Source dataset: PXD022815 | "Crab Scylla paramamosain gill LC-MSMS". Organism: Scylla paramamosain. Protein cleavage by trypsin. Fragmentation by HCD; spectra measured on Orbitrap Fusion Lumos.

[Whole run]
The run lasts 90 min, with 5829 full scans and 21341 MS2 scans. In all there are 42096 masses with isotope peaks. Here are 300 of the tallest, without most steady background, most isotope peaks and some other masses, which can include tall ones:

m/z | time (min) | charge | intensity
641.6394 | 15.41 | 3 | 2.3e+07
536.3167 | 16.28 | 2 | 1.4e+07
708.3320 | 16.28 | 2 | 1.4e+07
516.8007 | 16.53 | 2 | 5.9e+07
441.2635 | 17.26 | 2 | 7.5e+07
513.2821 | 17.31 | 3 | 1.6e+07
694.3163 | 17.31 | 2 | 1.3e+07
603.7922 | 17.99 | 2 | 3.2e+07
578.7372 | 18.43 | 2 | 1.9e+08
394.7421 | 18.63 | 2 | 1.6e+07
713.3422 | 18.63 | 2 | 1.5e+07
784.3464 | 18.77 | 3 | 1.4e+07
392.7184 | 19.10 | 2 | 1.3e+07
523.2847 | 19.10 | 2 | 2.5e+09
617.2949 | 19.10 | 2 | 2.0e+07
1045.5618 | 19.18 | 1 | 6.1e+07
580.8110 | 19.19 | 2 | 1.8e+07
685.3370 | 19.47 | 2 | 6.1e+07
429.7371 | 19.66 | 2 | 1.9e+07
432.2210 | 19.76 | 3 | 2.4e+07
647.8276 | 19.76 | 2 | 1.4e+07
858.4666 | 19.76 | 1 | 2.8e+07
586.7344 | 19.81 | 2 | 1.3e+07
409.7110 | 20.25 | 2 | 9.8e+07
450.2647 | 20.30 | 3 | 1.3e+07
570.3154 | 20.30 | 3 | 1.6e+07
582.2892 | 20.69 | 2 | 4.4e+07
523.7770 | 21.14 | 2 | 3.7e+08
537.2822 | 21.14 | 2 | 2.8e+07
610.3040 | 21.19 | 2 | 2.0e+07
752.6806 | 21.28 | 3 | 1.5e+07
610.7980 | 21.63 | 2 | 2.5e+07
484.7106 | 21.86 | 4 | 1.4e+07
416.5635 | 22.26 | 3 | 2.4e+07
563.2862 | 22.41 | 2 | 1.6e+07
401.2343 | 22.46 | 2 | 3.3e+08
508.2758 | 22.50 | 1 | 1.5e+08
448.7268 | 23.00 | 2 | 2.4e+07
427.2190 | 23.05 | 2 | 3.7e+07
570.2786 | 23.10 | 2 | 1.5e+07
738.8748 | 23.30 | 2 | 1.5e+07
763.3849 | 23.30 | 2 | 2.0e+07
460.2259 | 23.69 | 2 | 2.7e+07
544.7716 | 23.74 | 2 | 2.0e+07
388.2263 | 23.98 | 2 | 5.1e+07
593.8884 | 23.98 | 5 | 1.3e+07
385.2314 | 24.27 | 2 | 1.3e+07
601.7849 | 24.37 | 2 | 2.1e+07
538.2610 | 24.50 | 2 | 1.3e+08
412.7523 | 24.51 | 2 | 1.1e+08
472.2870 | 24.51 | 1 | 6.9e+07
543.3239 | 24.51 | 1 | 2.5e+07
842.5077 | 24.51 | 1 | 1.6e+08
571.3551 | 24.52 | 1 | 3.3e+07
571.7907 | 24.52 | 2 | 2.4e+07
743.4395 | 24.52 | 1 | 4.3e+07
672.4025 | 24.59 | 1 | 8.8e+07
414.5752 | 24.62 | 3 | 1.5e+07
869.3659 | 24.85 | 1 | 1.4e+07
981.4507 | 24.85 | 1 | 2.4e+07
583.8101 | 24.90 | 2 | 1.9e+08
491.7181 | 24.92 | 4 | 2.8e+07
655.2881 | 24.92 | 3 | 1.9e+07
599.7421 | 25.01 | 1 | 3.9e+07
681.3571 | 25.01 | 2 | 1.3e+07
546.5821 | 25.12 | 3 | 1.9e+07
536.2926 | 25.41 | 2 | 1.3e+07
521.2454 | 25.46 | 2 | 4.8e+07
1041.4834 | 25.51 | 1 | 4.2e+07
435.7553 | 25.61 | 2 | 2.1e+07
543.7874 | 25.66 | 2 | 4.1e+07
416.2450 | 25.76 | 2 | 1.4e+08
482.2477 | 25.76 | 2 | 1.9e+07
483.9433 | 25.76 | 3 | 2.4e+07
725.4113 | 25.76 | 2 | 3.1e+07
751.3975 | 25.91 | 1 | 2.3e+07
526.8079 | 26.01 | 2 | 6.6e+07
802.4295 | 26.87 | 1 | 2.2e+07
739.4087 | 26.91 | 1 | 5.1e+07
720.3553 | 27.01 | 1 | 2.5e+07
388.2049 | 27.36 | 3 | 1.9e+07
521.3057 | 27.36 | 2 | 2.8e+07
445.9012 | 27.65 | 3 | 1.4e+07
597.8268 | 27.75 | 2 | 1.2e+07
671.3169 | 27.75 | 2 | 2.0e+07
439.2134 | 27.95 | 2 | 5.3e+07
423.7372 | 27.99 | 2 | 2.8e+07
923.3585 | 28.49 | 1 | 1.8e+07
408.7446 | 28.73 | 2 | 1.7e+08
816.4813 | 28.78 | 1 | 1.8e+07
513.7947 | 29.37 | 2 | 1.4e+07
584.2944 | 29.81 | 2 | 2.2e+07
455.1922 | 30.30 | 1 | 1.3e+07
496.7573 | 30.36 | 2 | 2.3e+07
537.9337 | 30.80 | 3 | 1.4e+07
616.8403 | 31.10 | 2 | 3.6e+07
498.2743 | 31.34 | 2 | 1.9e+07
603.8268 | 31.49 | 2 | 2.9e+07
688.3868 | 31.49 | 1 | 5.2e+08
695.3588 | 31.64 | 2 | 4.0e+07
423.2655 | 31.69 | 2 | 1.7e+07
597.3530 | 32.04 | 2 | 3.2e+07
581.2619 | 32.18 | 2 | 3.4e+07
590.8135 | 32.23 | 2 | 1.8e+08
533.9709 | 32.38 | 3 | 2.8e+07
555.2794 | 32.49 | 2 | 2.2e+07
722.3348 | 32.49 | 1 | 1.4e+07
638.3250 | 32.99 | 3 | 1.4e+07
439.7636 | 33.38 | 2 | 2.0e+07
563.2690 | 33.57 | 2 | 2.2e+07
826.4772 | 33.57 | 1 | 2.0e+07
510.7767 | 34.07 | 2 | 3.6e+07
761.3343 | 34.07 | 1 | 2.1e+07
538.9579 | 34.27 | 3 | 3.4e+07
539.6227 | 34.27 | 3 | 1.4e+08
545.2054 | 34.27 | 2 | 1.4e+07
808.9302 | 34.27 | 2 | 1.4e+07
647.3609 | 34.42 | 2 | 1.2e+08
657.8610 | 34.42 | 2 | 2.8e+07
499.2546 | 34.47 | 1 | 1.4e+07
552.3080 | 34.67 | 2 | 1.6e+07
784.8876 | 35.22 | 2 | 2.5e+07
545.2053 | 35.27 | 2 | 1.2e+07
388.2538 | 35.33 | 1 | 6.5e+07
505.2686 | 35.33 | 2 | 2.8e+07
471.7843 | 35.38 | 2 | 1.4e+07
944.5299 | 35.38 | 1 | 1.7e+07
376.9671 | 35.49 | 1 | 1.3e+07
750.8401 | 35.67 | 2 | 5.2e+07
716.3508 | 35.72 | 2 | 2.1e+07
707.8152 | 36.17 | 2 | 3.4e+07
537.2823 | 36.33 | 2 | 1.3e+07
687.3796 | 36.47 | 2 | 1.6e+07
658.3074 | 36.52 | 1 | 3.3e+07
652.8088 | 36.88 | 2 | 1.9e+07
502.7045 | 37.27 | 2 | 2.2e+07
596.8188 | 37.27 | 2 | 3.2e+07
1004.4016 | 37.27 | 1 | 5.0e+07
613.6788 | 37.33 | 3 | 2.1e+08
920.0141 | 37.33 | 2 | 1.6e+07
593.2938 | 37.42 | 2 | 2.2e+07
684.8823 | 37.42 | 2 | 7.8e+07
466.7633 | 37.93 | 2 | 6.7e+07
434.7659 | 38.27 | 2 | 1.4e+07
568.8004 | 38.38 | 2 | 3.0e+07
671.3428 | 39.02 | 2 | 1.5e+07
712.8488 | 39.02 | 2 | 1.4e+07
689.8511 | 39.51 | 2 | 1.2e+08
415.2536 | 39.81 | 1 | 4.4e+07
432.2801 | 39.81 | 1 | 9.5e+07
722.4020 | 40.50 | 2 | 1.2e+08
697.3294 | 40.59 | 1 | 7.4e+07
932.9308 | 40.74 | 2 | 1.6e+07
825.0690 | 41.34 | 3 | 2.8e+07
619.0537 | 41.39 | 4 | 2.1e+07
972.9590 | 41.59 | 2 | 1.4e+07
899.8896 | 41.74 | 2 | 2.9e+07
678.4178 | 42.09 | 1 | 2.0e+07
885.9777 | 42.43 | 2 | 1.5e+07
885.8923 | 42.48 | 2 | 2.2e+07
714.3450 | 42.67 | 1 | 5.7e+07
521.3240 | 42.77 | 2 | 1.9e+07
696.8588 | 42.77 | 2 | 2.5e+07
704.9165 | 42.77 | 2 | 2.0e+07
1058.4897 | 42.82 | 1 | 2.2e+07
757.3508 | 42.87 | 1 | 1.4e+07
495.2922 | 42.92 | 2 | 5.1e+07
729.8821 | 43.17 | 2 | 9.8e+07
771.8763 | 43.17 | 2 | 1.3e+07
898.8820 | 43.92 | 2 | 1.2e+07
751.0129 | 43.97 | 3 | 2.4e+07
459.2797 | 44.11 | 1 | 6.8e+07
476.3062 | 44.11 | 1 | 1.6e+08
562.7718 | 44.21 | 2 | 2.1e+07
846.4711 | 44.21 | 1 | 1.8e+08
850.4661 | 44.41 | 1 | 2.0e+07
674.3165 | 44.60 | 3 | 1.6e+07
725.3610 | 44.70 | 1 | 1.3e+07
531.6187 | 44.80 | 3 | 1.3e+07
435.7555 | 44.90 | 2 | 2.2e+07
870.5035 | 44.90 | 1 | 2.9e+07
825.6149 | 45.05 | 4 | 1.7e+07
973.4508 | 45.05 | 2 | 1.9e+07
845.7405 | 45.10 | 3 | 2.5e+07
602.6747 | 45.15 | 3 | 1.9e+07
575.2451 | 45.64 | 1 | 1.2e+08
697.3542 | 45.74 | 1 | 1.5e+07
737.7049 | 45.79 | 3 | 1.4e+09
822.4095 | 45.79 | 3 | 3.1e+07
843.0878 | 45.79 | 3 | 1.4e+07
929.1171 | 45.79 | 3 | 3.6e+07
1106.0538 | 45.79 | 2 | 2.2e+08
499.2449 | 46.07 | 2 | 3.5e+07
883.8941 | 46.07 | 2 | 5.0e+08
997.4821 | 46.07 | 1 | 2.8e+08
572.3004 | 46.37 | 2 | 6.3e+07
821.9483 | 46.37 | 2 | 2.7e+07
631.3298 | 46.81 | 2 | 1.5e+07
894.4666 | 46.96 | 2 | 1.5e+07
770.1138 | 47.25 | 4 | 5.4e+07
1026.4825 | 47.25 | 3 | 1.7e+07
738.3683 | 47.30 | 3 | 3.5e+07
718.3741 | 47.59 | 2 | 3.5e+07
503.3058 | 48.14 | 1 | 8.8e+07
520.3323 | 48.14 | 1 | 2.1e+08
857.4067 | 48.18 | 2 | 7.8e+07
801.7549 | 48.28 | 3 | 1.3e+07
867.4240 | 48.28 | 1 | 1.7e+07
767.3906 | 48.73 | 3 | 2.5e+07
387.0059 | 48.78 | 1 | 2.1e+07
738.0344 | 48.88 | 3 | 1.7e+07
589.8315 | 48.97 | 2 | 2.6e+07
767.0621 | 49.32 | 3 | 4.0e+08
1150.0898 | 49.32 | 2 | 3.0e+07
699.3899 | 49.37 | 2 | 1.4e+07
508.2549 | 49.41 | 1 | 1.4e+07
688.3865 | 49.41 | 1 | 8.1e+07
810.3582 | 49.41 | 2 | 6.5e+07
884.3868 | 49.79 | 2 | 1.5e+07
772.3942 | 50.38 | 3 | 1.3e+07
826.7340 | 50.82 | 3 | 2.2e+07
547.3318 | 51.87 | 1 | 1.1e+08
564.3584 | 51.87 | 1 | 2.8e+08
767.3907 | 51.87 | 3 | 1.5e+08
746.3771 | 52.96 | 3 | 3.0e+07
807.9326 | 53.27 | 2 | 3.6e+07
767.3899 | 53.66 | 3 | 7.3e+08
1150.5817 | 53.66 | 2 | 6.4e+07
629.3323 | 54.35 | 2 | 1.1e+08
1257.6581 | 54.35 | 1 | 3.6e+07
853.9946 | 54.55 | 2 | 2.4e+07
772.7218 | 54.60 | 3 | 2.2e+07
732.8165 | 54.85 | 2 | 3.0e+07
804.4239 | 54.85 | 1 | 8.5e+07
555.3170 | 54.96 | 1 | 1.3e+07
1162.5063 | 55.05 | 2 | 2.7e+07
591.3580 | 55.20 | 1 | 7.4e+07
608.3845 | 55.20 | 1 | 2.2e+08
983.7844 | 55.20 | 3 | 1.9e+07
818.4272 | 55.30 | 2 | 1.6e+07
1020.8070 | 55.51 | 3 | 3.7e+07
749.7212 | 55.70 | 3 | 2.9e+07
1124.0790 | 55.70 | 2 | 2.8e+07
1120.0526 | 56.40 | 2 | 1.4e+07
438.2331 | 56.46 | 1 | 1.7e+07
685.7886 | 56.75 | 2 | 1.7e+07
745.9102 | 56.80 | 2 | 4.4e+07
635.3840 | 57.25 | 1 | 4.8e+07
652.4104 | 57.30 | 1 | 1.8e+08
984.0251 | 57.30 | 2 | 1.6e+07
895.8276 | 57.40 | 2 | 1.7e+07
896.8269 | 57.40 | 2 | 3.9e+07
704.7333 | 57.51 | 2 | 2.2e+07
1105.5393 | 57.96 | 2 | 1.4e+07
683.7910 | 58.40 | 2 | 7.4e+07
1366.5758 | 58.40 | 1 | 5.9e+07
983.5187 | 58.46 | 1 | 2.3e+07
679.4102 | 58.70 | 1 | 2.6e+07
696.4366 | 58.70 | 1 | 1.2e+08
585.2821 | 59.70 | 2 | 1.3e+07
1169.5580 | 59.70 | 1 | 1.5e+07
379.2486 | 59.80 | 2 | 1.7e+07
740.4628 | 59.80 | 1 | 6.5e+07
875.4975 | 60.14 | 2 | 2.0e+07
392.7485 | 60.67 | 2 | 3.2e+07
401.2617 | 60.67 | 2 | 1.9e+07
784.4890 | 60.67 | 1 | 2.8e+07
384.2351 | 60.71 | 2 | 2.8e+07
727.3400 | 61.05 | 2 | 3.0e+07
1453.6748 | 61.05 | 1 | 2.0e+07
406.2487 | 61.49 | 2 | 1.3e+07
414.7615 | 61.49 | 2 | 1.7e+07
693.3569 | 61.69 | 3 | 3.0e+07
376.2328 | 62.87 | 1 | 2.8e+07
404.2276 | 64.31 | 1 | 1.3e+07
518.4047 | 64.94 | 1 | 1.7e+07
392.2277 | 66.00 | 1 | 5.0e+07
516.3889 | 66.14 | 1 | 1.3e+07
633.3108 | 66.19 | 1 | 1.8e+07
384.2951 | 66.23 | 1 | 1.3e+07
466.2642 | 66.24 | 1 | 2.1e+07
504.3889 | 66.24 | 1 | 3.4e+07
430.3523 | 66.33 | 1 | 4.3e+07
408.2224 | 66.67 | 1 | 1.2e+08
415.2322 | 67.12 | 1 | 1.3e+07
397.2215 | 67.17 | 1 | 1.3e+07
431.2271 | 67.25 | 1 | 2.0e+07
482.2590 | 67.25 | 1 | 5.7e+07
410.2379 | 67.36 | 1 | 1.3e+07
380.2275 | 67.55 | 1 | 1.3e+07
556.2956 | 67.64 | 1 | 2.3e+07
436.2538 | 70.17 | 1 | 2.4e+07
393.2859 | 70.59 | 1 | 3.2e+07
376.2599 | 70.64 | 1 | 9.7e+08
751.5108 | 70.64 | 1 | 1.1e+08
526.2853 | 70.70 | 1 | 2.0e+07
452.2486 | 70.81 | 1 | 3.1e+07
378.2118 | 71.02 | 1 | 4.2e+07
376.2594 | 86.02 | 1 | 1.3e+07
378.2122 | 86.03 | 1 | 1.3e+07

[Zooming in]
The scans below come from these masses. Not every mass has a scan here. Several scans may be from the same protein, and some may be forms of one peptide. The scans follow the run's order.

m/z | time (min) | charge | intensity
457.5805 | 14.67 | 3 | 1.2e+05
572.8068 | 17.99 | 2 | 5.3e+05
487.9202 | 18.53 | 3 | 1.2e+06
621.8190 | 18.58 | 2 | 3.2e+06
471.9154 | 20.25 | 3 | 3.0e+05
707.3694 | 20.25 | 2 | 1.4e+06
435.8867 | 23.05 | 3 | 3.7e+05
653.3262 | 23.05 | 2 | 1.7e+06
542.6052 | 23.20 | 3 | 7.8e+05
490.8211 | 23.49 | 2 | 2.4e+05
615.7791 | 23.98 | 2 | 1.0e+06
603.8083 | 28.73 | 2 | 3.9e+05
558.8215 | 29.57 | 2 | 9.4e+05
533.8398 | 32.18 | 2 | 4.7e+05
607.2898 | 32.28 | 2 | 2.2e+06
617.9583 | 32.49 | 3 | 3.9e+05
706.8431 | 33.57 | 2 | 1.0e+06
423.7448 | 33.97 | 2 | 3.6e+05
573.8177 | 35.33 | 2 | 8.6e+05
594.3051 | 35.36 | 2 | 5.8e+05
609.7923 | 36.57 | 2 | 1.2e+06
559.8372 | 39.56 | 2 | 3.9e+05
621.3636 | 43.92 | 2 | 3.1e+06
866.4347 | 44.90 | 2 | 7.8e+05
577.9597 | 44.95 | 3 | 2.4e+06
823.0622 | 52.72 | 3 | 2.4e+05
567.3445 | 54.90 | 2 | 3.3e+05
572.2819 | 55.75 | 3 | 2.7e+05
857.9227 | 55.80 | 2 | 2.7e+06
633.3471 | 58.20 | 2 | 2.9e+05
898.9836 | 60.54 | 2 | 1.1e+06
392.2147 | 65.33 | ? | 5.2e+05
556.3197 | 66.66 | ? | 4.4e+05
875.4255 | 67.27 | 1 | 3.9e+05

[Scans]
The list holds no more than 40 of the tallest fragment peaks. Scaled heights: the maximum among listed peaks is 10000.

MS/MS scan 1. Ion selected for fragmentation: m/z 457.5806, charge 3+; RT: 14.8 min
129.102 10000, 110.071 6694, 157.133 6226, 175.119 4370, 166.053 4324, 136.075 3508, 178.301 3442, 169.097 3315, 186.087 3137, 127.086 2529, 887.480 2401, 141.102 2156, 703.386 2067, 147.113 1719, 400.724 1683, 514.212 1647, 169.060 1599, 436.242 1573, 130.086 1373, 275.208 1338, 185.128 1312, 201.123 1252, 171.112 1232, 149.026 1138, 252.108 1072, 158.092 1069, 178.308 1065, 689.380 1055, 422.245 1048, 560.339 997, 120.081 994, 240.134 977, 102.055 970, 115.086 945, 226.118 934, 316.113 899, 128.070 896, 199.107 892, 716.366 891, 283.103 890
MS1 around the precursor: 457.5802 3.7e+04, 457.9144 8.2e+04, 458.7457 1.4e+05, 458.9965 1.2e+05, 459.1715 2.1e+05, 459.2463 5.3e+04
Peak identities:
129.102,y1-H2O
157.133,a2
887.480,y8
147.113,y1
130.086,y1-NH3
275.208,y2
185.128,b2
689.380,y6
560.339,y5
102.055,immonium E
Suggested sequence: ALGQNPTEADVKK [highly likely, 95%]

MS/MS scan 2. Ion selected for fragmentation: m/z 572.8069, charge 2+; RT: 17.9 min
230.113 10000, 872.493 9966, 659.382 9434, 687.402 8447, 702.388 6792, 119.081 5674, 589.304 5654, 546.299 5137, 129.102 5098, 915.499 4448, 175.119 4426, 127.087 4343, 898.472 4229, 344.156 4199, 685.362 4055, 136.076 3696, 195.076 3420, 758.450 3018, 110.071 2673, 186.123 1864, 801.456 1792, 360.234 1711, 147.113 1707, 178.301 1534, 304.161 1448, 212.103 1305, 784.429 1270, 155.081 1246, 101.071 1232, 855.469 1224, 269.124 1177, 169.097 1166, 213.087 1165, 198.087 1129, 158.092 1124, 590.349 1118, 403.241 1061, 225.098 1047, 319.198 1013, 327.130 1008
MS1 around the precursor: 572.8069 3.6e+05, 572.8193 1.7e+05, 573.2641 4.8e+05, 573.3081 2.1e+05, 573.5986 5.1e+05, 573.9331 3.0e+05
Peak identities:
230.113,b2
702.388,y6
589.304,y5
915.499,y8
175.119,y1
898.472,y8-NH3
344.156,b3
685.362,y6-NH3
801.456,y7
212.103,b2-H2O
784.429,y7-NH3
101.071,immonium Q
213.087,b2-NH3
158.092,y1-NH3
403.241,y3
327.130,b3-NH3
Suggested sequence: TQNVLGEK(+43.01)GR [more likely than not, 65%]

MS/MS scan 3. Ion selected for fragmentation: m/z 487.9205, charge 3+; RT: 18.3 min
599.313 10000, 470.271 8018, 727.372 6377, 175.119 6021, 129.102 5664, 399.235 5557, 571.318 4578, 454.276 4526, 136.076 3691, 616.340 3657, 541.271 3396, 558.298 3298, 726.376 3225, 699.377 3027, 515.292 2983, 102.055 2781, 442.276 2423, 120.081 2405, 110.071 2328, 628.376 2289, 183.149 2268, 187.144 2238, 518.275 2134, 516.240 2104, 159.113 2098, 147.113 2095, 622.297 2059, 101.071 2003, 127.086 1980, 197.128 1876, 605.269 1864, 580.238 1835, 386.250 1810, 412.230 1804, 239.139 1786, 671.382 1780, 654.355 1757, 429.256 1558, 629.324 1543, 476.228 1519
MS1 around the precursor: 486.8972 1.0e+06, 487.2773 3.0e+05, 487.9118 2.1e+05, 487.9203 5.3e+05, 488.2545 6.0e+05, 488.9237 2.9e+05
Peak identities:
599.313,b5
470.271,b4
727.372,b6
175.119,y1
399.235,b3
571.318,a5
558.298,y4-CH4SO
699.377,a6
102.055,immonium E
442.276,a4
622.297,y4
101.071,immonium Q
127.086,b2-NH3++
605.269,y4-NH3
671.382,y5-CH4SO
429.256,y3-CH4SO
476.228,y3-NH3
Suggested sequence: RLEAEQLEK(+43.01)M(+15.99)R [highly likely, 90%]

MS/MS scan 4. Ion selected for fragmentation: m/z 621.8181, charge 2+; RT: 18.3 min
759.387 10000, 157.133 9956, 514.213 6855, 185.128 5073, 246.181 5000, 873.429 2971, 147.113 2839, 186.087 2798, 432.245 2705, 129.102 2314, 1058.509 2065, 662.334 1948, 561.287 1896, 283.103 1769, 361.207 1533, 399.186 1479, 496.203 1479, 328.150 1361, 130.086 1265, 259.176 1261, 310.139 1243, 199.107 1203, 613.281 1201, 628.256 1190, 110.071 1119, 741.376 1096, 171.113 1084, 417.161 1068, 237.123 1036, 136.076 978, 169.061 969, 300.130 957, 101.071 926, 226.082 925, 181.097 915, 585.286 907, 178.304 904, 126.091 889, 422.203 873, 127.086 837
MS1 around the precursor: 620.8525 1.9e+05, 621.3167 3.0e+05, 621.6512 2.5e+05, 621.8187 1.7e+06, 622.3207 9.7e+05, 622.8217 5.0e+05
Compared with scan 1, this peptide measures about 128.10 Da lighter. The peaks in common include scan 1's b2 and y1. Moved by the same mass: scan 1's y5 to 432.245 (y4 here), y6 to 561.287 (y5 here), y8 to 759.387 (y7 here).
Peak identities:
759.387,y7
157.133,a2
514.213,int. PTEAD
185.128,b2
246.181,y2
873.429,y8
147.113,y1
186.087,int. GQ
432.245,y4
129.102,y1-H2O
1058.509,y10
662.334,y6
561.287,y5
361.207,y3
399.186,int. PTEA
328.150,int. PTE
130.086,y1-NH3
310.139,int. PTE-H2O
199.107,int. PT
613.281,int. PTEADV
741.376,y7-H2O
171.113,int. LG
417.161,int. TEAD
300.130,int. GQN
101.071,immonium Q
181.097,int. PT-H2O
Suggested sequence: ALGQNPTEADVK [almost certain, 99%]

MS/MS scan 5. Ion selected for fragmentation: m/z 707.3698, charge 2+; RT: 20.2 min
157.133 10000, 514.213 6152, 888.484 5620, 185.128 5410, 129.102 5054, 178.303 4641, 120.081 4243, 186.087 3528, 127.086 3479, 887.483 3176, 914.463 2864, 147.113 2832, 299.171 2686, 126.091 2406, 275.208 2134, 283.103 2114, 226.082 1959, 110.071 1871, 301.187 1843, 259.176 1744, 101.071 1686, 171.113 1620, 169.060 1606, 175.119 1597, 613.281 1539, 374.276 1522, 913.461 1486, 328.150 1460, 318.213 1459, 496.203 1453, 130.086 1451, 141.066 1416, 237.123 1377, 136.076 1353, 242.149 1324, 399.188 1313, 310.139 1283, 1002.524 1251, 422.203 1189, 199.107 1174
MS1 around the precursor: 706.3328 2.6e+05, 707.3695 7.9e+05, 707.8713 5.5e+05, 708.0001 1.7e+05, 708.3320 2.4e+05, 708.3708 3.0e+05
Peak identities: none made
Suggested sequence: unknown

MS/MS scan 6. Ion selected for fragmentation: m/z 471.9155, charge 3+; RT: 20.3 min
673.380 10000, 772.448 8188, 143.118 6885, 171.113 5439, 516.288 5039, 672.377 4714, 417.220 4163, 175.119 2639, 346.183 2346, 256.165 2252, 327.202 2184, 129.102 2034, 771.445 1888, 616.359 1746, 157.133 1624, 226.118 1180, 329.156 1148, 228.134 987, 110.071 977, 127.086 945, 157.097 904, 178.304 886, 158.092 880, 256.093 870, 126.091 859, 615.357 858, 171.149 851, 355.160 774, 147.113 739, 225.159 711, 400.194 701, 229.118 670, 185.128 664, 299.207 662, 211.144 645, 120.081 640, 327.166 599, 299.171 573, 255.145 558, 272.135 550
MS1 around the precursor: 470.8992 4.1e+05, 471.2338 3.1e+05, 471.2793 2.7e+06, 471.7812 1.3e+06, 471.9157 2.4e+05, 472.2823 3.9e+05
Peak identities: none made
Suggested sequence: unknown

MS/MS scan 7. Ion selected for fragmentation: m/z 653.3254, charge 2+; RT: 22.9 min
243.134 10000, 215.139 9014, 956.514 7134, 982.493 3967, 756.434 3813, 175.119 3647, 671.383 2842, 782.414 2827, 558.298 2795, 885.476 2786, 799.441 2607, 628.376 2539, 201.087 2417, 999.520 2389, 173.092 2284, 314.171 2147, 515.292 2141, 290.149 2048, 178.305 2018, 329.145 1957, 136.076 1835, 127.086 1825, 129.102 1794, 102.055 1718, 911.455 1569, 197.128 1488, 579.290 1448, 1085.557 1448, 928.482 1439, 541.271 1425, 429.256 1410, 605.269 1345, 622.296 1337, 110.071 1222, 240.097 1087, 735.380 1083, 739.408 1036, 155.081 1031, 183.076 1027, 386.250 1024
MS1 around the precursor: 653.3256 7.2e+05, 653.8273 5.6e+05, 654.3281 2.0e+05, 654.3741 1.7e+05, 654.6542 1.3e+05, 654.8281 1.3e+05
Against scan 3, the neutral mass is about 156.10 Da lighter. The peaks in common include scan 3's y1 and y4. Moved by the same mass: that scan's b3 to 243.134 (b2 here), b4 to 314.171 (b3 here).
Peak identities:
243.134,b2
215.139,a2
175.119,y1
671.383,y5-CH4SO
558.298,y4-CH4SO
799.441,y6-CH4SO
999.520,y8-CH4SO
314.171,b3
329.145,int. AEQ
102.055,immonium E
928.482,y7-CH4SO
429.256,y3-CH4SO
605.269,y4-NH3
622.296,y4
735.380,y5
Suggested sequence: LEAEQLEK(+43.01)M(+15.99)R [highly likely, 90%]

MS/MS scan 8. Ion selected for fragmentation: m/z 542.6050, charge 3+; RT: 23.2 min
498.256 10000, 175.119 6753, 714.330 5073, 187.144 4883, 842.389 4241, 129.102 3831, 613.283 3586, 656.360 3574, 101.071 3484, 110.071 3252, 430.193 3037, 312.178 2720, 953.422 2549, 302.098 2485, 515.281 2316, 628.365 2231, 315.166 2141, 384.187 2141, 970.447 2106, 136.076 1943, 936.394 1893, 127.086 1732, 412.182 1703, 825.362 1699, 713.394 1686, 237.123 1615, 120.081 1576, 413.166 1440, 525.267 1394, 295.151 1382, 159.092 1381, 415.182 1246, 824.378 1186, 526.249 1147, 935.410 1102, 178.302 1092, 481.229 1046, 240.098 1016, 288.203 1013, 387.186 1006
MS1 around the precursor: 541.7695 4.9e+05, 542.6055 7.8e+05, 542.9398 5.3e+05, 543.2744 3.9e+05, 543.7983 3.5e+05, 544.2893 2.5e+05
Peak identities:
498.256,y3
175.119,y1
714.330,y5
842.389,y6
613.283,y4
656.360,b6
101.071,immonium Q
110.071,immonium H
430.193,b4
312.178,y2
953.422,y7-NH3
302.098,int. GED
628.365,a6
315.166,b3
970.447,y7
412.182,b4-H2O
825.362,y6-NH3
413.166,b4-NH3
525.267,b5-H2O
295.151,y2-NH3
159.092,immonium W
415.182,int. GEDL
824.378,y6-H2O
526.249,b5-NH3
481.229,y3-NH3
Suggested sequence: KGEDLIQQTDWHR [almost certain, 99%]

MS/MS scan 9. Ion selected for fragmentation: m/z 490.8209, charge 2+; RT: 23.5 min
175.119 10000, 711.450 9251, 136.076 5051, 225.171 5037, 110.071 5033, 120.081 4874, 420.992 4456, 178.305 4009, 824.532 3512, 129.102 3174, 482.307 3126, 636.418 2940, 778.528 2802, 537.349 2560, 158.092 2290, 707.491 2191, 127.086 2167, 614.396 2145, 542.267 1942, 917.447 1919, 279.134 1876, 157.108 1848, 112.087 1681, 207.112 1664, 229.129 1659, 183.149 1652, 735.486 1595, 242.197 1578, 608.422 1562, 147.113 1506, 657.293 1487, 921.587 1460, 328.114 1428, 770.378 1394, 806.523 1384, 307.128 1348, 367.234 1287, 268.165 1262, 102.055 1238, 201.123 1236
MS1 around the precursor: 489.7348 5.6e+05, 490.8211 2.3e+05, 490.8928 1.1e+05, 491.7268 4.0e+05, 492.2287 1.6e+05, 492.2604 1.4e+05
Peak identities:
175.119,y1
711.450,y7
824.532,y8
482.307,parent-NH3++
636.418,b6
778.528,a8
537.349,b5
158.092,y1-NH3
707.491,a7
614.396,y6
157.108,y1-H2O
112.087,immonium R-NH3
229.129,y2-NH3
735.486,b7
242.197,a2
608.422,a6
806.523,b8
367.234,int. PGIV
268.165,int. LPG
Suggested sequence: RLPGIVVAR [almost certain, 99%]

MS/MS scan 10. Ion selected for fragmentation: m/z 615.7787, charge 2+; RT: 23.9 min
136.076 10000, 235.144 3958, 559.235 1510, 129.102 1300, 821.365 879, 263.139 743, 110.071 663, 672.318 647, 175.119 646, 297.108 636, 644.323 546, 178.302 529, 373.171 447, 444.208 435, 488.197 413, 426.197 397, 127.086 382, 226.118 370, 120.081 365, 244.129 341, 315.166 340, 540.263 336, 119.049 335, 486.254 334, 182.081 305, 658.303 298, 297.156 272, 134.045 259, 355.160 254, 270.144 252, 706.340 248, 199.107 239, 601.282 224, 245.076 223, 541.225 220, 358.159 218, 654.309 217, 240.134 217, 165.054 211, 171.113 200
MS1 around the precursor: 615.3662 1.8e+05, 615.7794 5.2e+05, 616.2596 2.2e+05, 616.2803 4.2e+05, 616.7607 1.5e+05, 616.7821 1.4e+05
Peak identities:
136.076,immonium Y
235.144,a2
821.365,b7
263.139,b2
297.108,y2
373.171,int. DKE
444.208,int. ADKE
488.197,int. DKED
244.129,int. DK
315.166,int. ADK
486.254,int. KEDI
134.045,y1
355.160,int. DKE-H2O
706.340,b6
245.076,int. ED
358.159,int. EDI
171.113,int. VA
Suggested sequence: YVADKEDIYD [about even, 60%]

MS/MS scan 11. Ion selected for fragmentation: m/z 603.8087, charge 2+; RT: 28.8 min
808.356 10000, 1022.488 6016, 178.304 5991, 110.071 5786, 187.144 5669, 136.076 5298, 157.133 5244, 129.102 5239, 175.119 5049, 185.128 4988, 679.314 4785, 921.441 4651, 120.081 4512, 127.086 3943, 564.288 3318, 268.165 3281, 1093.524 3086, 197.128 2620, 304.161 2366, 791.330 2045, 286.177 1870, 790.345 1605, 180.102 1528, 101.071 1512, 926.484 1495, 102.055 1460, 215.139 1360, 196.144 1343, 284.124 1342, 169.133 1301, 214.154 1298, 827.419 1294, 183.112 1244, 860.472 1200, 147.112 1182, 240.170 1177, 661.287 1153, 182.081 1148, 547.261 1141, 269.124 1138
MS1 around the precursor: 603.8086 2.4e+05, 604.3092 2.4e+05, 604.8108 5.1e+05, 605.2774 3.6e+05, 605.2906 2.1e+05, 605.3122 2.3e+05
Peak identities:
1022.488,y8
157.133,a2
175.119,y1
185.128,b2
921.441,y7
120.081,immonium F
268.165,b3-H2O
1093.524,y9
286.177,b3
101.071,immonium Q
102.055,immonium E
547.261,y9++
Suggested sequence: LATFQEDNIR [less likely, 30%] / LAFTQEDNIR [less likely, 10%]
Two adjacent residues could be the other way round.

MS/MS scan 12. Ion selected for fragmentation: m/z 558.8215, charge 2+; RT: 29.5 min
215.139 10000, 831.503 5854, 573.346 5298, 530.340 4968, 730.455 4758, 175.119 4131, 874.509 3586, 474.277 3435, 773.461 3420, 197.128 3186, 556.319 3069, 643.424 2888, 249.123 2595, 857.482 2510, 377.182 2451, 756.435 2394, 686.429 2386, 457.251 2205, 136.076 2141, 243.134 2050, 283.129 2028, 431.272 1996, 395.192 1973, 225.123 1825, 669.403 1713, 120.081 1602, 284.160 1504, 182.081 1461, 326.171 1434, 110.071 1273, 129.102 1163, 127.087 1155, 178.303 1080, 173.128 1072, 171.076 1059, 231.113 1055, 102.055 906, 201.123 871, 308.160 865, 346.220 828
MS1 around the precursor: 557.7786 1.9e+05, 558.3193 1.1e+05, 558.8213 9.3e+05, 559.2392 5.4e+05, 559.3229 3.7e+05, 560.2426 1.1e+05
Peak identities:
215.139,a2
573.346,y4
175.119,y1
874.509,y7
474.277,y3
773.461,y6
556.319,y4-NH3
857.482,y7-NH3
756.435,y6-NH3
686.429,y5
457.251,y3-NH3
243.134,b2
225.123,b2-H2O
669.403,y5-NH3
326.171,b3-H2O
173.128,int. SL-CO
102.055,a1
201.123,int. SL
346.220,y2
Suggested sequence: ELTSLVQK(+43.01)R [highly likely, 90%]

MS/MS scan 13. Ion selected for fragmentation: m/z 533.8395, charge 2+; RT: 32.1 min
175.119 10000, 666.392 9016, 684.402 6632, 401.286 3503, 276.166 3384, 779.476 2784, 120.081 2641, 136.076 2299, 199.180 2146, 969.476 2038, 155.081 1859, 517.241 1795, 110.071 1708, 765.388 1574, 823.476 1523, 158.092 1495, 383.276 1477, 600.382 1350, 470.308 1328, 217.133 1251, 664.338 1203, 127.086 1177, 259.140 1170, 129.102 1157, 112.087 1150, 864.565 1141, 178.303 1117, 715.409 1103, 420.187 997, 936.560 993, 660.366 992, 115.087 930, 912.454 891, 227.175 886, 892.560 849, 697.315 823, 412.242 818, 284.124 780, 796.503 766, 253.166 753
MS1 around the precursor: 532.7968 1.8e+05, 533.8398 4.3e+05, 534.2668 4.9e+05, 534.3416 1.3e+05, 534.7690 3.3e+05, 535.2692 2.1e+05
Peak identities:
175.119,y1
666.392,b6
684.402,y6
401.286,y3
779.476,b7
199.180,a2
823.476,y7-NH3
158.092,y1-NH3
383.276,b3
112.087,immonium R-NH3
864.565,a8
936.560,y8-NH3
227.175,b2
892.560,b8
412.242,y7-NH3++
284.124,int. PAD
Suggested sequence: LLRPADIIR [highly likely, 95%]

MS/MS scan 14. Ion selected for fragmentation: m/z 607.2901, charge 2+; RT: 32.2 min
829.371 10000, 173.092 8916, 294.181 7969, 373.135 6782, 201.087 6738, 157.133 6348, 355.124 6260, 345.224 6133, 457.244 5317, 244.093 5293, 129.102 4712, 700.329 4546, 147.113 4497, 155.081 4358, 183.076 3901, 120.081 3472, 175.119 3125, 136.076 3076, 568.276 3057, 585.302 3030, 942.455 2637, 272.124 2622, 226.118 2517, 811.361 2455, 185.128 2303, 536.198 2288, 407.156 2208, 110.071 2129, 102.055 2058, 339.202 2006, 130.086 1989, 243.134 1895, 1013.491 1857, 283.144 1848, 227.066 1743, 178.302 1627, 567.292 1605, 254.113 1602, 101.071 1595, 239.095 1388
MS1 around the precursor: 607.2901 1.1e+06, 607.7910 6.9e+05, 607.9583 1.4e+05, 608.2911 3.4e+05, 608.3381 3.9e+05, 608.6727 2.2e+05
Peak identities:
829.371,y6
173.092,a2
294.181,y2
373.135,int. EDQ
201.087,b2
157.133,int. AI-CO
355.124,int. EDQ-H2O
457.244,y3
244.093,int. DQ
129.102,y1-H2O
700.329,y5
147.113,y1
183.076,b2-H2O
120.081,immonium F
136.076,immonium Y
568.276,y4-NH3
585.302,y4
942.455,y7
272.124,b3
811.361,y6-H2O
185.128,int. AI
536.198,int. EDQY
407.156,int. DQY
102.055,a1
130.086,y1-NH3
243.134,int. IE
1013.491,y8
567.292,y4-H2O
254.113,b3-H2O
101.071,immonium Q
Suggested sequence: EAAIEDQYFK [almost certain, 99%]

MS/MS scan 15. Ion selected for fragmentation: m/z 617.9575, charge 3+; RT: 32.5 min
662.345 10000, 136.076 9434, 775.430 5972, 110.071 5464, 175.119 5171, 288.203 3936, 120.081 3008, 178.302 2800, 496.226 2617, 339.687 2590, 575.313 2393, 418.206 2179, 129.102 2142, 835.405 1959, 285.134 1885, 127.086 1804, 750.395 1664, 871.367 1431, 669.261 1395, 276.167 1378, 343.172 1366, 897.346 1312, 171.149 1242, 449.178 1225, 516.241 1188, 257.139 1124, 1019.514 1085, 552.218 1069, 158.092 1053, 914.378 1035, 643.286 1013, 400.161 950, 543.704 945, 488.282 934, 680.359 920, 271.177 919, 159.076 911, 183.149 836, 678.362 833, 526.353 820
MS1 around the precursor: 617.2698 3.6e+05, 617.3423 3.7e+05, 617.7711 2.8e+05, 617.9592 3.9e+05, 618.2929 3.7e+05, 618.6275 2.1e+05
Peak identities:
662.345,y6
136.076,immonium Y
775.430,y7
110.071,immonium H
175.119,y1
288.203,y2
120.081,immonium F
575.313,y5
285.134,b2
669.261,b5-NH3
897.346,b8-NH3
449.178,b8-NH3++
257.139,a2
158.092,y1-NH3
914.378,b8
400.161,b3
488.282,y4
271.177,y2-NH3
159.076,int. SA
Suggested sequence: HFDK(+43.01)DGNGYISSAELR [more likely than not, 80%]

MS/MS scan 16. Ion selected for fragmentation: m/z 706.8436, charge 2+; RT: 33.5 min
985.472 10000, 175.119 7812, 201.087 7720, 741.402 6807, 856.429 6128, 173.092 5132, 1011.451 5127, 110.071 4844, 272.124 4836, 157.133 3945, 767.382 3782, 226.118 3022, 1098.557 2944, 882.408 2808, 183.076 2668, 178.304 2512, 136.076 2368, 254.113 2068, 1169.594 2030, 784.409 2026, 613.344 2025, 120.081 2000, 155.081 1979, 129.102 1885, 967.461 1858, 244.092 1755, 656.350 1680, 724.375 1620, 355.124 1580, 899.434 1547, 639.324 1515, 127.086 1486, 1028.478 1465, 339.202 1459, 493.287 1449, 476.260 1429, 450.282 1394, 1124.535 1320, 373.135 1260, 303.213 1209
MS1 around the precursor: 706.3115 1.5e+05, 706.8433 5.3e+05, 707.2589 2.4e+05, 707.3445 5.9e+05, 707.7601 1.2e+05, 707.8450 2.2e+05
Peak identities: none made
Suggested sequence: unidentified

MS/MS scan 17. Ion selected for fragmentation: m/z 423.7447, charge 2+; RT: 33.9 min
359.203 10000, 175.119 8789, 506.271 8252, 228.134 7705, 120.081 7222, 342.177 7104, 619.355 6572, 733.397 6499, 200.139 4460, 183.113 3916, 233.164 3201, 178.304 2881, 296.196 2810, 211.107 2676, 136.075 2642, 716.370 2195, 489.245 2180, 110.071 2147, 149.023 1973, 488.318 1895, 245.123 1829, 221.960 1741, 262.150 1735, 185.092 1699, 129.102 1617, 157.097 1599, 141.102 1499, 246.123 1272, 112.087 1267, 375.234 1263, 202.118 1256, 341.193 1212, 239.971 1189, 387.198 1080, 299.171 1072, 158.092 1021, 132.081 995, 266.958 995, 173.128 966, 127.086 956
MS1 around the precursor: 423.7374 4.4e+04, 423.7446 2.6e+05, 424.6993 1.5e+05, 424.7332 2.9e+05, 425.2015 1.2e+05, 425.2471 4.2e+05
Peak identities:
359.203,y3
175.119,y1
506.271,y4
228.134,b2
120.081,immonium F
342.177,y3-NH3
619.355,y5
733.397,y6
200.139,a2
211.107,b2-NH3
716.370,y6-NH3
489.245,y4-NH3
245.123,y2-NH3
262.150,y2
185.092,int. PS
157.097,int. PS-CO
112.087,immonium R-NH3
341.193,y3-H2O
158.092,y1-NH3
Suggested sequence: INIFPSR [highly likely, 95%]

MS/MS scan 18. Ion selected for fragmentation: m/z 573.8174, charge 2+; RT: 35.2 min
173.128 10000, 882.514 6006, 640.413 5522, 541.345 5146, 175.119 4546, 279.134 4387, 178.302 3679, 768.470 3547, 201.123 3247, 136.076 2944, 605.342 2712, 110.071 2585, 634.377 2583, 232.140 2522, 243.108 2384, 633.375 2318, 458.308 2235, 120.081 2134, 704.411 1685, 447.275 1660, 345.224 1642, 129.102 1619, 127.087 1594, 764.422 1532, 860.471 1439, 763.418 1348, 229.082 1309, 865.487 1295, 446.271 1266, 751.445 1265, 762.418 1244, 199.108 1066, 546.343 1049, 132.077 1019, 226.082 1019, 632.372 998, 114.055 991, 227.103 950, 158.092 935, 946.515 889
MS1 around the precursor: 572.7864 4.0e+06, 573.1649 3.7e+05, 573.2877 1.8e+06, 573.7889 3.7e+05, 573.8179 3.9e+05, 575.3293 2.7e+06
Peak identities:
173.128,a2
882.514,y8-CH4SO
640.413,y6-CH4SO
541.345,y5-CH4SO
175.119,y1
768.470,y7-CH4SO
201.123,b2
605.342,y5
232.140,y2
458.308,y4
704.411,y6
345.224,y3
158.092,y1-NH3
946.515,y8
Suggested sequence: SLNQVM(+15.99)LLGR [almost certain, 99%]

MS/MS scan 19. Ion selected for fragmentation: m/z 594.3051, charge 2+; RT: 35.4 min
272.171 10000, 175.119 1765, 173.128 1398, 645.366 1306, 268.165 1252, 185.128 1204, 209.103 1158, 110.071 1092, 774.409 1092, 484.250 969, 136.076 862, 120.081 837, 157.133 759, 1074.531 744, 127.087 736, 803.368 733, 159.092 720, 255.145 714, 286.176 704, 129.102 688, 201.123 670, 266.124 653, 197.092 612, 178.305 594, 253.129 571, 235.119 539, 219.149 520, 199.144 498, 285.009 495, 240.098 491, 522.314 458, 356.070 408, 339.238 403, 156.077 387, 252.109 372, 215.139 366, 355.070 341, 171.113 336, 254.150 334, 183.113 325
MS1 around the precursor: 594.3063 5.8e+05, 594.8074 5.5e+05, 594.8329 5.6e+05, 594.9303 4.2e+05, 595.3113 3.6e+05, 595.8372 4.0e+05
Peak identities:
272.171,y2
175.119,y1
173.128,int. TV-CO
268.165,b3-H2O
185.128,b2
484.250,y4
120.081,immonium F
157.133,a2
803.368,y7
255.145,y2-NH3
286.176,b3
201.123,int. TV
183.113,int. TV-H2O
Suggested sequence: IATVFGDPDPR [highly likely, 95%]

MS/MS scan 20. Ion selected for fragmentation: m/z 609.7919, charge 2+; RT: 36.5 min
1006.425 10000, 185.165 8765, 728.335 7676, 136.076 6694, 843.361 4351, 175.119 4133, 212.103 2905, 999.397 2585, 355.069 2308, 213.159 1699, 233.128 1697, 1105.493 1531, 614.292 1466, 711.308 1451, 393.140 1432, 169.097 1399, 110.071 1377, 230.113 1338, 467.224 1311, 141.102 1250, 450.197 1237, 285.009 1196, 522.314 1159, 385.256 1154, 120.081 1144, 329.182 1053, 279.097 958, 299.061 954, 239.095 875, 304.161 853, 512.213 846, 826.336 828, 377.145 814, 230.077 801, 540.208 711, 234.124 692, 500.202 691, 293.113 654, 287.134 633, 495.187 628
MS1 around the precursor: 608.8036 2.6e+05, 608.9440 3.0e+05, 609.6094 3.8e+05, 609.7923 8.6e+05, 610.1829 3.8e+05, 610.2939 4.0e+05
Peak identities:
1006.425,y7
185.165,a2
728.335,y5
136.076,immonium Y
843.361,y6
175.119,y1
213.159,b2
1105.493,y8
614.292,y4
711.308,y5-NH3
393.140,int. YDN
467.224,y3
450.197,y3-NH3
120.081,immonium F
279.097,int. YD
304.161,y2
826.336,y6-NH3
377.145,int. DNF
230.077,int. DN
540.208,int. YDNF
293.113,int. YE
287.134,y2-NH3
Suggested sequence: LVYDNFYER [almost certain, 99%]

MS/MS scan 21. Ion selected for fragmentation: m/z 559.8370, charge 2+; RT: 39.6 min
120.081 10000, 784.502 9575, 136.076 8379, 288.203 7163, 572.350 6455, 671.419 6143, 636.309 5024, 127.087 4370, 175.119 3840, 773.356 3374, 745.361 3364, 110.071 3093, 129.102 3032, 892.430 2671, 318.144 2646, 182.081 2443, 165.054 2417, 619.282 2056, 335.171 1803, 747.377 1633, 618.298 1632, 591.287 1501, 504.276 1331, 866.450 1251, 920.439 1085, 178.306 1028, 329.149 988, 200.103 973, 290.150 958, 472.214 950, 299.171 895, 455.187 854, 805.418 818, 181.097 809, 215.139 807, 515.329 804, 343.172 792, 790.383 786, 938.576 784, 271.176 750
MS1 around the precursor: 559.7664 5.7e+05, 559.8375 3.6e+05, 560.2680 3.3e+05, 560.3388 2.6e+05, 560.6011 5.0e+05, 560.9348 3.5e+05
Peak identities:
784.502,y8
136.076,immonium Y
572.350,y6
671.419,y7
175.119,y1
318.144,b2-NH3
335.171,b2
299.171,int. GGLA
515.329,y5
938.576,y9-NH3
Suggested sequence: YK(+43.01)LVGGLAVR [highly likely, 85%]

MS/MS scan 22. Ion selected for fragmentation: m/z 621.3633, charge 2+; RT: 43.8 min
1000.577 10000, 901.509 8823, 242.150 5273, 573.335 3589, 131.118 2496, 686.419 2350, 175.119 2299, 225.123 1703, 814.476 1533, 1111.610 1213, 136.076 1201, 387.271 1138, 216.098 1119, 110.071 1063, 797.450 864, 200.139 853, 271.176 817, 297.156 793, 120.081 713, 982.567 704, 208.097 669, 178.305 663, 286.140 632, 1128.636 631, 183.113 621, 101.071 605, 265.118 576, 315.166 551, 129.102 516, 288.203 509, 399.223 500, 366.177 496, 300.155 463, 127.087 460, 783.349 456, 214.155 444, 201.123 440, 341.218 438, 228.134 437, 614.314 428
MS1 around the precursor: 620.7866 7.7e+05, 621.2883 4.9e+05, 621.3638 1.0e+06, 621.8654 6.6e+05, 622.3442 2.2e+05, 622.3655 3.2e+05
Peak identities:
1000.577,y9
901.509,y8
242.150,b2
573.335,y5
686.419,y6
175.119,y1
225.123,b2-NH3
814.476,y7
1111.610,y10-NH3
387.271,y3
216.098,int. SQ
797.450,y7-NH3
200.139,int. QV-CO
271.176,y2-NH3
297.156,int. QVS-H2O
982.567,y9-H2O
286.140,int. GEV
1128.636,y10
101.071,immonium Q
315.166,int. QVS
288.203,y2
399.223,int. IGEV
300.155,int. IGE
214.155,a2
341.218,b3
228.134,int. QV
Suggested sequence: IQVSQIGEVLR [almost certain, 99%]

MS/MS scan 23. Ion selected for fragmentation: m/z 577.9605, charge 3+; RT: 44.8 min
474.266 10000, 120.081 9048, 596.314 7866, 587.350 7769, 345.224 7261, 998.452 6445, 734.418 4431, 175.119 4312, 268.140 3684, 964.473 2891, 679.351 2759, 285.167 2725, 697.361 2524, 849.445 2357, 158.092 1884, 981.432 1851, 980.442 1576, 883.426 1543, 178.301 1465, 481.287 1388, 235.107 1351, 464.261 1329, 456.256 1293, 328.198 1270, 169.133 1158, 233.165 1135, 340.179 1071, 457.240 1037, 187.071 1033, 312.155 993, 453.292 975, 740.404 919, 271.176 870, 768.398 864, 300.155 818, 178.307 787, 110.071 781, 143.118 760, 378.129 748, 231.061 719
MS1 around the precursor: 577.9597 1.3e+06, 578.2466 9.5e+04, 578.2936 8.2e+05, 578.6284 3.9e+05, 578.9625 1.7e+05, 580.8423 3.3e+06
Peak identities:
474.266,y4
120.081,immonium F
596.314,b5
587.350,y5
345.224,y3
998.452,b9
734.418,y6
175.119,y1
268.140,b2-NH3
964.473,y8
679.351,b6-H2O
285.167,b2
697.361,b6
849.445,y7
158.092,y1-NH3
981.432,b9-NH3
980.442,b9-H2O
883.426,b8
481.287,b4
464.261,b4-NH3
456.256,y4-H2O
328.198,y3-NH3
340.179,b6-H2O++
457.240,y4-NH3
187.071,int. AD
312.155,int. PVD
453.292,a4
740.404,a7
271.176,y2-NH3
768.398,b7
300.155,int. IEG
378.129,int. DDF
231.061,int. DD
Suggested sequence: QRPVDTADDFIEGLR [almost certain, 99%]

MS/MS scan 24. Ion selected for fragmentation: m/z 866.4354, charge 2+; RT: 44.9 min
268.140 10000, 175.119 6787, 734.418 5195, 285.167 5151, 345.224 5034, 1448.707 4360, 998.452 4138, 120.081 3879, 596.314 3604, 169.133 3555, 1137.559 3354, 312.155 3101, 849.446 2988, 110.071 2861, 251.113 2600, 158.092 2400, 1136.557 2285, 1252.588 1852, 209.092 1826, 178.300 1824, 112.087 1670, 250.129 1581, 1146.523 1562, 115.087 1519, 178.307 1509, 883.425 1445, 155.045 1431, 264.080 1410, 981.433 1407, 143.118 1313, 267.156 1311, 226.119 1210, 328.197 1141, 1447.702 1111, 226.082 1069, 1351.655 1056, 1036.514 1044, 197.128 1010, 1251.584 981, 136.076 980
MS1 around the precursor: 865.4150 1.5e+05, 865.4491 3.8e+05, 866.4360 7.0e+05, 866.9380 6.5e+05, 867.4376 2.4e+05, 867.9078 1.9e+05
The same neutral mass as scan 23, at another charge and at about the same time. Shared peaks include scan 23's b2, b5, b8, b9, y1, y3, y6 and y7.
Peak identities:
268.140,b2-NH3
175.119,y1
734.418,y6
285.167,b2
345.224,y3
998.452,b9
120.081,immonium F
596.314,b5
169.133,int. PV-CO
312.155,int. PVD
849.446,y7
158.092,y1-NH3
1136.557,y10
112.087,immonium R-NH3
883.425,b8
981.433,b9-NH3
267.156,b2-H2O
328.197,y3-NH3
1447.702,y13
197.128,int. PV
1251.584,y11
Suggested sequence: QRPVDTADDFIEGLR [almost certain, 99%]

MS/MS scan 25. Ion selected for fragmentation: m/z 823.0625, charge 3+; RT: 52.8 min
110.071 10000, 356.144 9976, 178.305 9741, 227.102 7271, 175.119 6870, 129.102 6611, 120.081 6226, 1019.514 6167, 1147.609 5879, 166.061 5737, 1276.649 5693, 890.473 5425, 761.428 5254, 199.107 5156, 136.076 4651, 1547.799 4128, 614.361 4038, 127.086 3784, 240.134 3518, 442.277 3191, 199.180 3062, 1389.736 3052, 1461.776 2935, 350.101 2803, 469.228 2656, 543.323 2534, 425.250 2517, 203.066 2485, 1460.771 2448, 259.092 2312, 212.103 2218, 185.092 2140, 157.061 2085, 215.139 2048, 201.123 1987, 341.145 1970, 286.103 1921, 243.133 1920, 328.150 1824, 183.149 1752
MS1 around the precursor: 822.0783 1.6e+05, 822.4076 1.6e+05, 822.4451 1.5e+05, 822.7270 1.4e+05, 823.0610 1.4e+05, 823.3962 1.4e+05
Peak identities:
356.144,int. PEE
227.102,int. PE
175.119,y1
120.081,immonium F
1019.514,y9
1147.609,y10
1276.649,y11
890.473,y8
761.428,y7
199.107,int. TP
1547.799,y14
614.361,y6
442.277,y4
1389.736,y12
1461.776,y13 M+1
350.101,b3
469.228,int. PEEL
543.323,y5
425.250,y4-NH3
203.066,b2
1460.771,y13
259.092,int. EE
215.139,int. EL-CO
201.123,int. LS
286.103,b3-CH4SO
243.133,int. EL
328.150,int. TPE
Suggested sequence: SDM(+15.99)TPEELSALEKEEFATGPLR selected as M+1 [almost certain, 98%]

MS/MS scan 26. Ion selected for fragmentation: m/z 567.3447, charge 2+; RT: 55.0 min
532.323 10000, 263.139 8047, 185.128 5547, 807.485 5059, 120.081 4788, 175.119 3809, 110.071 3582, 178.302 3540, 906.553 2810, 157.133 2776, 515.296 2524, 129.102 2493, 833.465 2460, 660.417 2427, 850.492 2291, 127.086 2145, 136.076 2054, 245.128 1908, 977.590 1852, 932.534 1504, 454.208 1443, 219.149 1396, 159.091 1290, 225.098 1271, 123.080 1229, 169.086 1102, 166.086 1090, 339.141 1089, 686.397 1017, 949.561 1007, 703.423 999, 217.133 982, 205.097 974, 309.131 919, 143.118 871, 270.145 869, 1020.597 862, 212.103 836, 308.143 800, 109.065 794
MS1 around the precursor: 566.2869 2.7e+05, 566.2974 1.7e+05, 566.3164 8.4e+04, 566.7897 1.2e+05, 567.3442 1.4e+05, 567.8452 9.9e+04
Peak identities:
532.323,y4
185.128,b2
120.081,immonium F
175.119,y1
157.133,a2
515.296,y4-NH3
833.465,y6-NH3
850.492,y6
245.128,int. PF
932.534,y7-NH3
686.397,y5-NH3
949.561,y7
703.423,y5
217.133,int. PF-CO
1020.597,y8
Suggested sequence: IAVFK(+43.01)PFLR [highly likely, 90%]

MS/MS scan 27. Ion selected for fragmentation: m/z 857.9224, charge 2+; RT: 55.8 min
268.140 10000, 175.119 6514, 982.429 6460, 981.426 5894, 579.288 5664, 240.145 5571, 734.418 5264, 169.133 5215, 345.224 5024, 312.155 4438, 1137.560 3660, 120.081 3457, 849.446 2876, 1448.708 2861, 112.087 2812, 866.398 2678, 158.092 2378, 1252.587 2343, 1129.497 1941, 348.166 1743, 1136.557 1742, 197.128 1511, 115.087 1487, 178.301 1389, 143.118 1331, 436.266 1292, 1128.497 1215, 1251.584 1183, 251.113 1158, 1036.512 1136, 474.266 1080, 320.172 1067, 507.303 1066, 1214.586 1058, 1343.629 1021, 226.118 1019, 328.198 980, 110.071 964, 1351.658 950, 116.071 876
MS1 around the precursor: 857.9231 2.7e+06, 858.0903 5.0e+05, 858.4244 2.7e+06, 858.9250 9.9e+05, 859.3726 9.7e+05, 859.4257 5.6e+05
Against scan 24, the neutral mass is about 17.03 Da lighter. Recurring here: scan 24's y1, y3, y6, y7, y10 and y11. Shifted by that mass: that scan's b2 to 268.140, b5 to 579.288, b8 to 866.398, b9 to 981.426.
Peak identities:
268.140,b2
175.119,y1
982.429,b9 M+1
981.426,b9
579.288,b5
240.145,a2
734.418,y6
169.133,int. PV-CO
345.224,y3
312.155,int. PVD
120.081,immonium F
849.446,y7
112.087,immonium R-NH3
866.398,b8
158.092,y1-NH3
348.166,b3-NH3
1136.557,y10
197.128,int. PV
1128.497,b10
1251.584,y11
251.113,b2-NH3
474.266,y4
328.198,y3-NH3
Suggested sequence: (-17.03)-QRPVDTADDFIEGLR [almost certain, 99%]

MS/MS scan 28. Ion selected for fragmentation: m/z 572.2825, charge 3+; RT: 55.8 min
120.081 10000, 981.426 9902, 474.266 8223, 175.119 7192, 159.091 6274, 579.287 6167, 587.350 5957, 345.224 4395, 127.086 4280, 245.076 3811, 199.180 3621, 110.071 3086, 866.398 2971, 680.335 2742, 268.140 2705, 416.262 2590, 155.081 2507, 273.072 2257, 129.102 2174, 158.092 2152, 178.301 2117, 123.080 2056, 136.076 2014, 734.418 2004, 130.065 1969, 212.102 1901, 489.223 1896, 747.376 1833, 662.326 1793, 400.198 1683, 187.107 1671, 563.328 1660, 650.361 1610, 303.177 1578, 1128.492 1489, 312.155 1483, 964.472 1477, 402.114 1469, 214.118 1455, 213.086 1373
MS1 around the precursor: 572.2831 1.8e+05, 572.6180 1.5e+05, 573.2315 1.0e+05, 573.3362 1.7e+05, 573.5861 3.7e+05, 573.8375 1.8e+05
The same neutral mass as scan 27, in a different charge state and at about the same time. Recurring here: scan 27's b5, b8, b9, b10, y1, y3, y4 and y6.
Peak identities:
120.081,immonium F
981.426,b9
474.266,y4
175.119,y1
579.287,b5
587.350,y5
345.224,y3
866.398,b8
680.335,b6
268.140,b2
158.092,y1-NH3
734.418,y6
662.326,b6-H2O
1128.492,b10
312.155,int. PVD
964.472,y8
Suggested sequence: (-17.03)-QRPVDTADDFIEGLR [almost certain, 99%]

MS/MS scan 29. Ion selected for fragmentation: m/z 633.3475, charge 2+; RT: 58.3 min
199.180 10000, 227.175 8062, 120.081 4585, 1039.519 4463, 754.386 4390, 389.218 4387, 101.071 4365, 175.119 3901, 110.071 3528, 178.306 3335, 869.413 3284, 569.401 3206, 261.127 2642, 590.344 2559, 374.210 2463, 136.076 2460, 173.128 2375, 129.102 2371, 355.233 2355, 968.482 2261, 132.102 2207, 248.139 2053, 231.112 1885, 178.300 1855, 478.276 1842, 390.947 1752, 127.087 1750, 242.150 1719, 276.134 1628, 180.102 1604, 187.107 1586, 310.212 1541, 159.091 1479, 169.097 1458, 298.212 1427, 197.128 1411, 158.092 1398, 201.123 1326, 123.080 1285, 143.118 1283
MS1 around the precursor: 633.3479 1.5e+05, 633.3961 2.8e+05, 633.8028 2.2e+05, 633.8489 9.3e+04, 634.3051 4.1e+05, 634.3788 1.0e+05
Peak identities:
199.180,a2
227.175,b2
120.081,immonium F
1039.519,y9
754.386,y6
175.119,y1
869.413,y7
968.482,y8
478.276,y4
298.212,b3
158.092,y1-NH3
Suggested sequence: LLAVDFEVFGR [almost certain, 99%]

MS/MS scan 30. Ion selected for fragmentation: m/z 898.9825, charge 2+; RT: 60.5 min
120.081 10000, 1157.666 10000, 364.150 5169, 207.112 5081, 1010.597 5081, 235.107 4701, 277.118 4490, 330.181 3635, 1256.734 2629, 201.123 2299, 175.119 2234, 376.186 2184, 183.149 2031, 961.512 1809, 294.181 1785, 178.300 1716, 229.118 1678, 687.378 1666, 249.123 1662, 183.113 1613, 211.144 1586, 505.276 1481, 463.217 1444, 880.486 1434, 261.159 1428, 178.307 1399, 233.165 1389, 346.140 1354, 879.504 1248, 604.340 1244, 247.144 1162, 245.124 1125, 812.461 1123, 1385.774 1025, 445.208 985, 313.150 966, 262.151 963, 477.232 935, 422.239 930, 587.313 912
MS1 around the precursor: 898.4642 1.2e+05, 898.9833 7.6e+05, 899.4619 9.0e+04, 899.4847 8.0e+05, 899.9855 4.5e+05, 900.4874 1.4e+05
Peak identities:
120.081,immonium F
1157.666,y10-CH4SO
364.150,int. SFE
1010.597,y9-CH4SO
330.181,b3-H2O
1256.734,y11-CH4SO
201.123,b2
175.119,y1
376.186,int. FEV
961.512,y8
687.378,y6-CH4SO
183.113,b2-H2O
463.217,int. SFEV
346.140,int. SFE-H2O
604.340,y5
245.124,y2-NH3
1385.774,y12-CH4SO
262.151,y2
477.232,b4
587.313,y5-NH3
Suggested sequence: ISFEVFLPIM(+15.99)QTISR [highly likely, 90%]

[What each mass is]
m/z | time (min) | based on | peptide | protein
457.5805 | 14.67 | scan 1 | ALGQNPTEADVKK | EF-hand domain-containing protein (A0AAW0UJF5)
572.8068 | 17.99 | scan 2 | TQNVLGEK(+43.01)GR (uncertain) | 40S ribosomal protein S3 (A0AAW0TU93), if the peptide is right
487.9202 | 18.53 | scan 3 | RLEAEQLEK(+43.01)M(+15.99)R | ATP synthase F1 subunit epsilon (A0AAW0TUI9)
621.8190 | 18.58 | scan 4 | ALGQNPTEADVK | EF-hand domain-containing protein (A0AAW0UJF5)
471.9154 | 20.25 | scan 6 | unknown | -
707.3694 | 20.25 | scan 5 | unknown | -
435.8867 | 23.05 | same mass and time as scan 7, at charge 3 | LEAEQLEK(+43.01)M(+15.99)R | ATP synthase F1 subunit epsilon (A0AAW0TUI9)
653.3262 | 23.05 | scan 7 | LEAEQLEK(+43.01)M(+15.99)R | ATP synthase F1 subunit epsilon (A0AAW0TUI9)
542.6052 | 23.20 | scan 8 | KGEDLIQQTDWHR | Single-stranded DNA-binding protein, mitochondrial (A0AAW0UZR4)
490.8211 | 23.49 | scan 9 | RLPGIVVAR | Large ribosomal subunit protein eL34 (A0AAW0TWH5)
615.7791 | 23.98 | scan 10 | YVADKEDIYD (uncertain) | Acyl carrier protein (A0AAW0UTH1), if the peptide is right
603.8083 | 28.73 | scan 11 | LATFQEDNIR (only a guess) | -
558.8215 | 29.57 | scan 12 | ELTSLVQK(+43.01)R | 40S ribosomal protein S3 (A0AAW0TU93)
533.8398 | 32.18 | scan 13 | LLRPADIIR | Acyl carrier protein (A0AAW0UTH1)
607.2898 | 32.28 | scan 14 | EAAIEDQYFK | ATP synthase F1 subunit epsilon (A0AAW0TUI9)
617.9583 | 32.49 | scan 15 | HFDK(+43.01)DGNGYISSAELR (uncertain) | EF-hand domain-containing protein (A0AAW0UJF5), if the peptide is right
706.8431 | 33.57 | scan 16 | unknown | -
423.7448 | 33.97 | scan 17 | INIFPSR | V-type proton ATPase subunit D (A0AAW0SSM8)
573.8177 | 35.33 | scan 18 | SLNQVM(+15.99)LLGR | Single-stranded DNA-binding protein, mitochondrial (A0AAW0UZR4)
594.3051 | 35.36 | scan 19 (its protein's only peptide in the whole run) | IATVFGDPDPR | Dystroglycan 1 (A0AAW0TTL6) (rests on one peptide)
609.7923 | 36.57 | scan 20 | LVYDNFYER | NADH dehydrogenase [ubiquinone] 1 alpha subcomplex subunit 1 (A0AAW0T8S9)
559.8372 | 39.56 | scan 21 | YK(+43.01)LVGGLAVR | 40S ribosomal protein S3 (A0AAW0TU93)
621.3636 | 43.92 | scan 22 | IQVSQIGEVLR | EF-hand domain-containing protein (A0AAW0UJF5)
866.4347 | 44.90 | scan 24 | QRPVDTADDFIEGLR | EF-hand domain-containing protein (A0AAW0UJF5)
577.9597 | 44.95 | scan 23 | QRPVDTADDFIEGLR | EF-hand domain-containing protein (A0AAW0UJF5)
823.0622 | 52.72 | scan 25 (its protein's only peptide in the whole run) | SDM(+15.99)TPEELSALEKEEFATGPLR selected as M+1 | Uncharacterized protein (A0AAW0SVX3) (rests on one peptide)
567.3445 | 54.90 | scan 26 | IAVFK(+43.01)PFLR | Single-stranded DNA-binding protein, mitochondrial (A0AAW0UZR4)
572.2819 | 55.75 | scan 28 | (-17.03)-QRPVDTADDFIEGLR | EF-hand domain-containing protein (A0AAW0UJF5)
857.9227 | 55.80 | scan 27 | (-17.03)-QRPVDTADDFIEGLR | EF-hand domain-containing protein (A0AAW0UJF5)
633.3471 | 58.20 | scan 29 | LLAVDFEVFGR | acylphosphatase (A0AAW0UY48)
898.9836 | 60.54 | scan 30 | ISFEVFLPIM(+15.99)QTISR | EF-hand domain-containing protein (A0AAW0UJF5)
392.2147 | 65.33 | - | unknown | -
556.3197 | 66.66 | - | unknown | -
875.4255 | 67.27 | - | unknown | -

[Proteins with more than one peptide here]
- Scans 1, 4, 22, 23, 24, 27, 28 and 30: 5 peptides of EF-hand domain-containing protein (O3P69_003673, A0AAW0UJF5). These scans cover residues 114-137 and 148-177 of its 234 residues. Scan 15 may belong here too.
- Scans 3, 7 and 14: 3 peptides of ATP synthase F1 subunit epsilon (O3P69_017098, A0AAW0TUI9). These scans cover residues 131-151 of its 183 residues.
- Scans 8, 18 and 26: 3 peptides of Single-stranded DNA-binding protein, mitochondrial (O3P69_001634, A0AAW0UZR4). These scans cover residues 90-99 and 127-148 of its 198 residues.
- Scans 12 and 21: 2 peptides of 40S ribosomal protein S3 (O3P69_017014, A0AAW0TU93). These scans cover residues 68-76 and 107-116 of its 247 residues. Scan 2 may belong here too.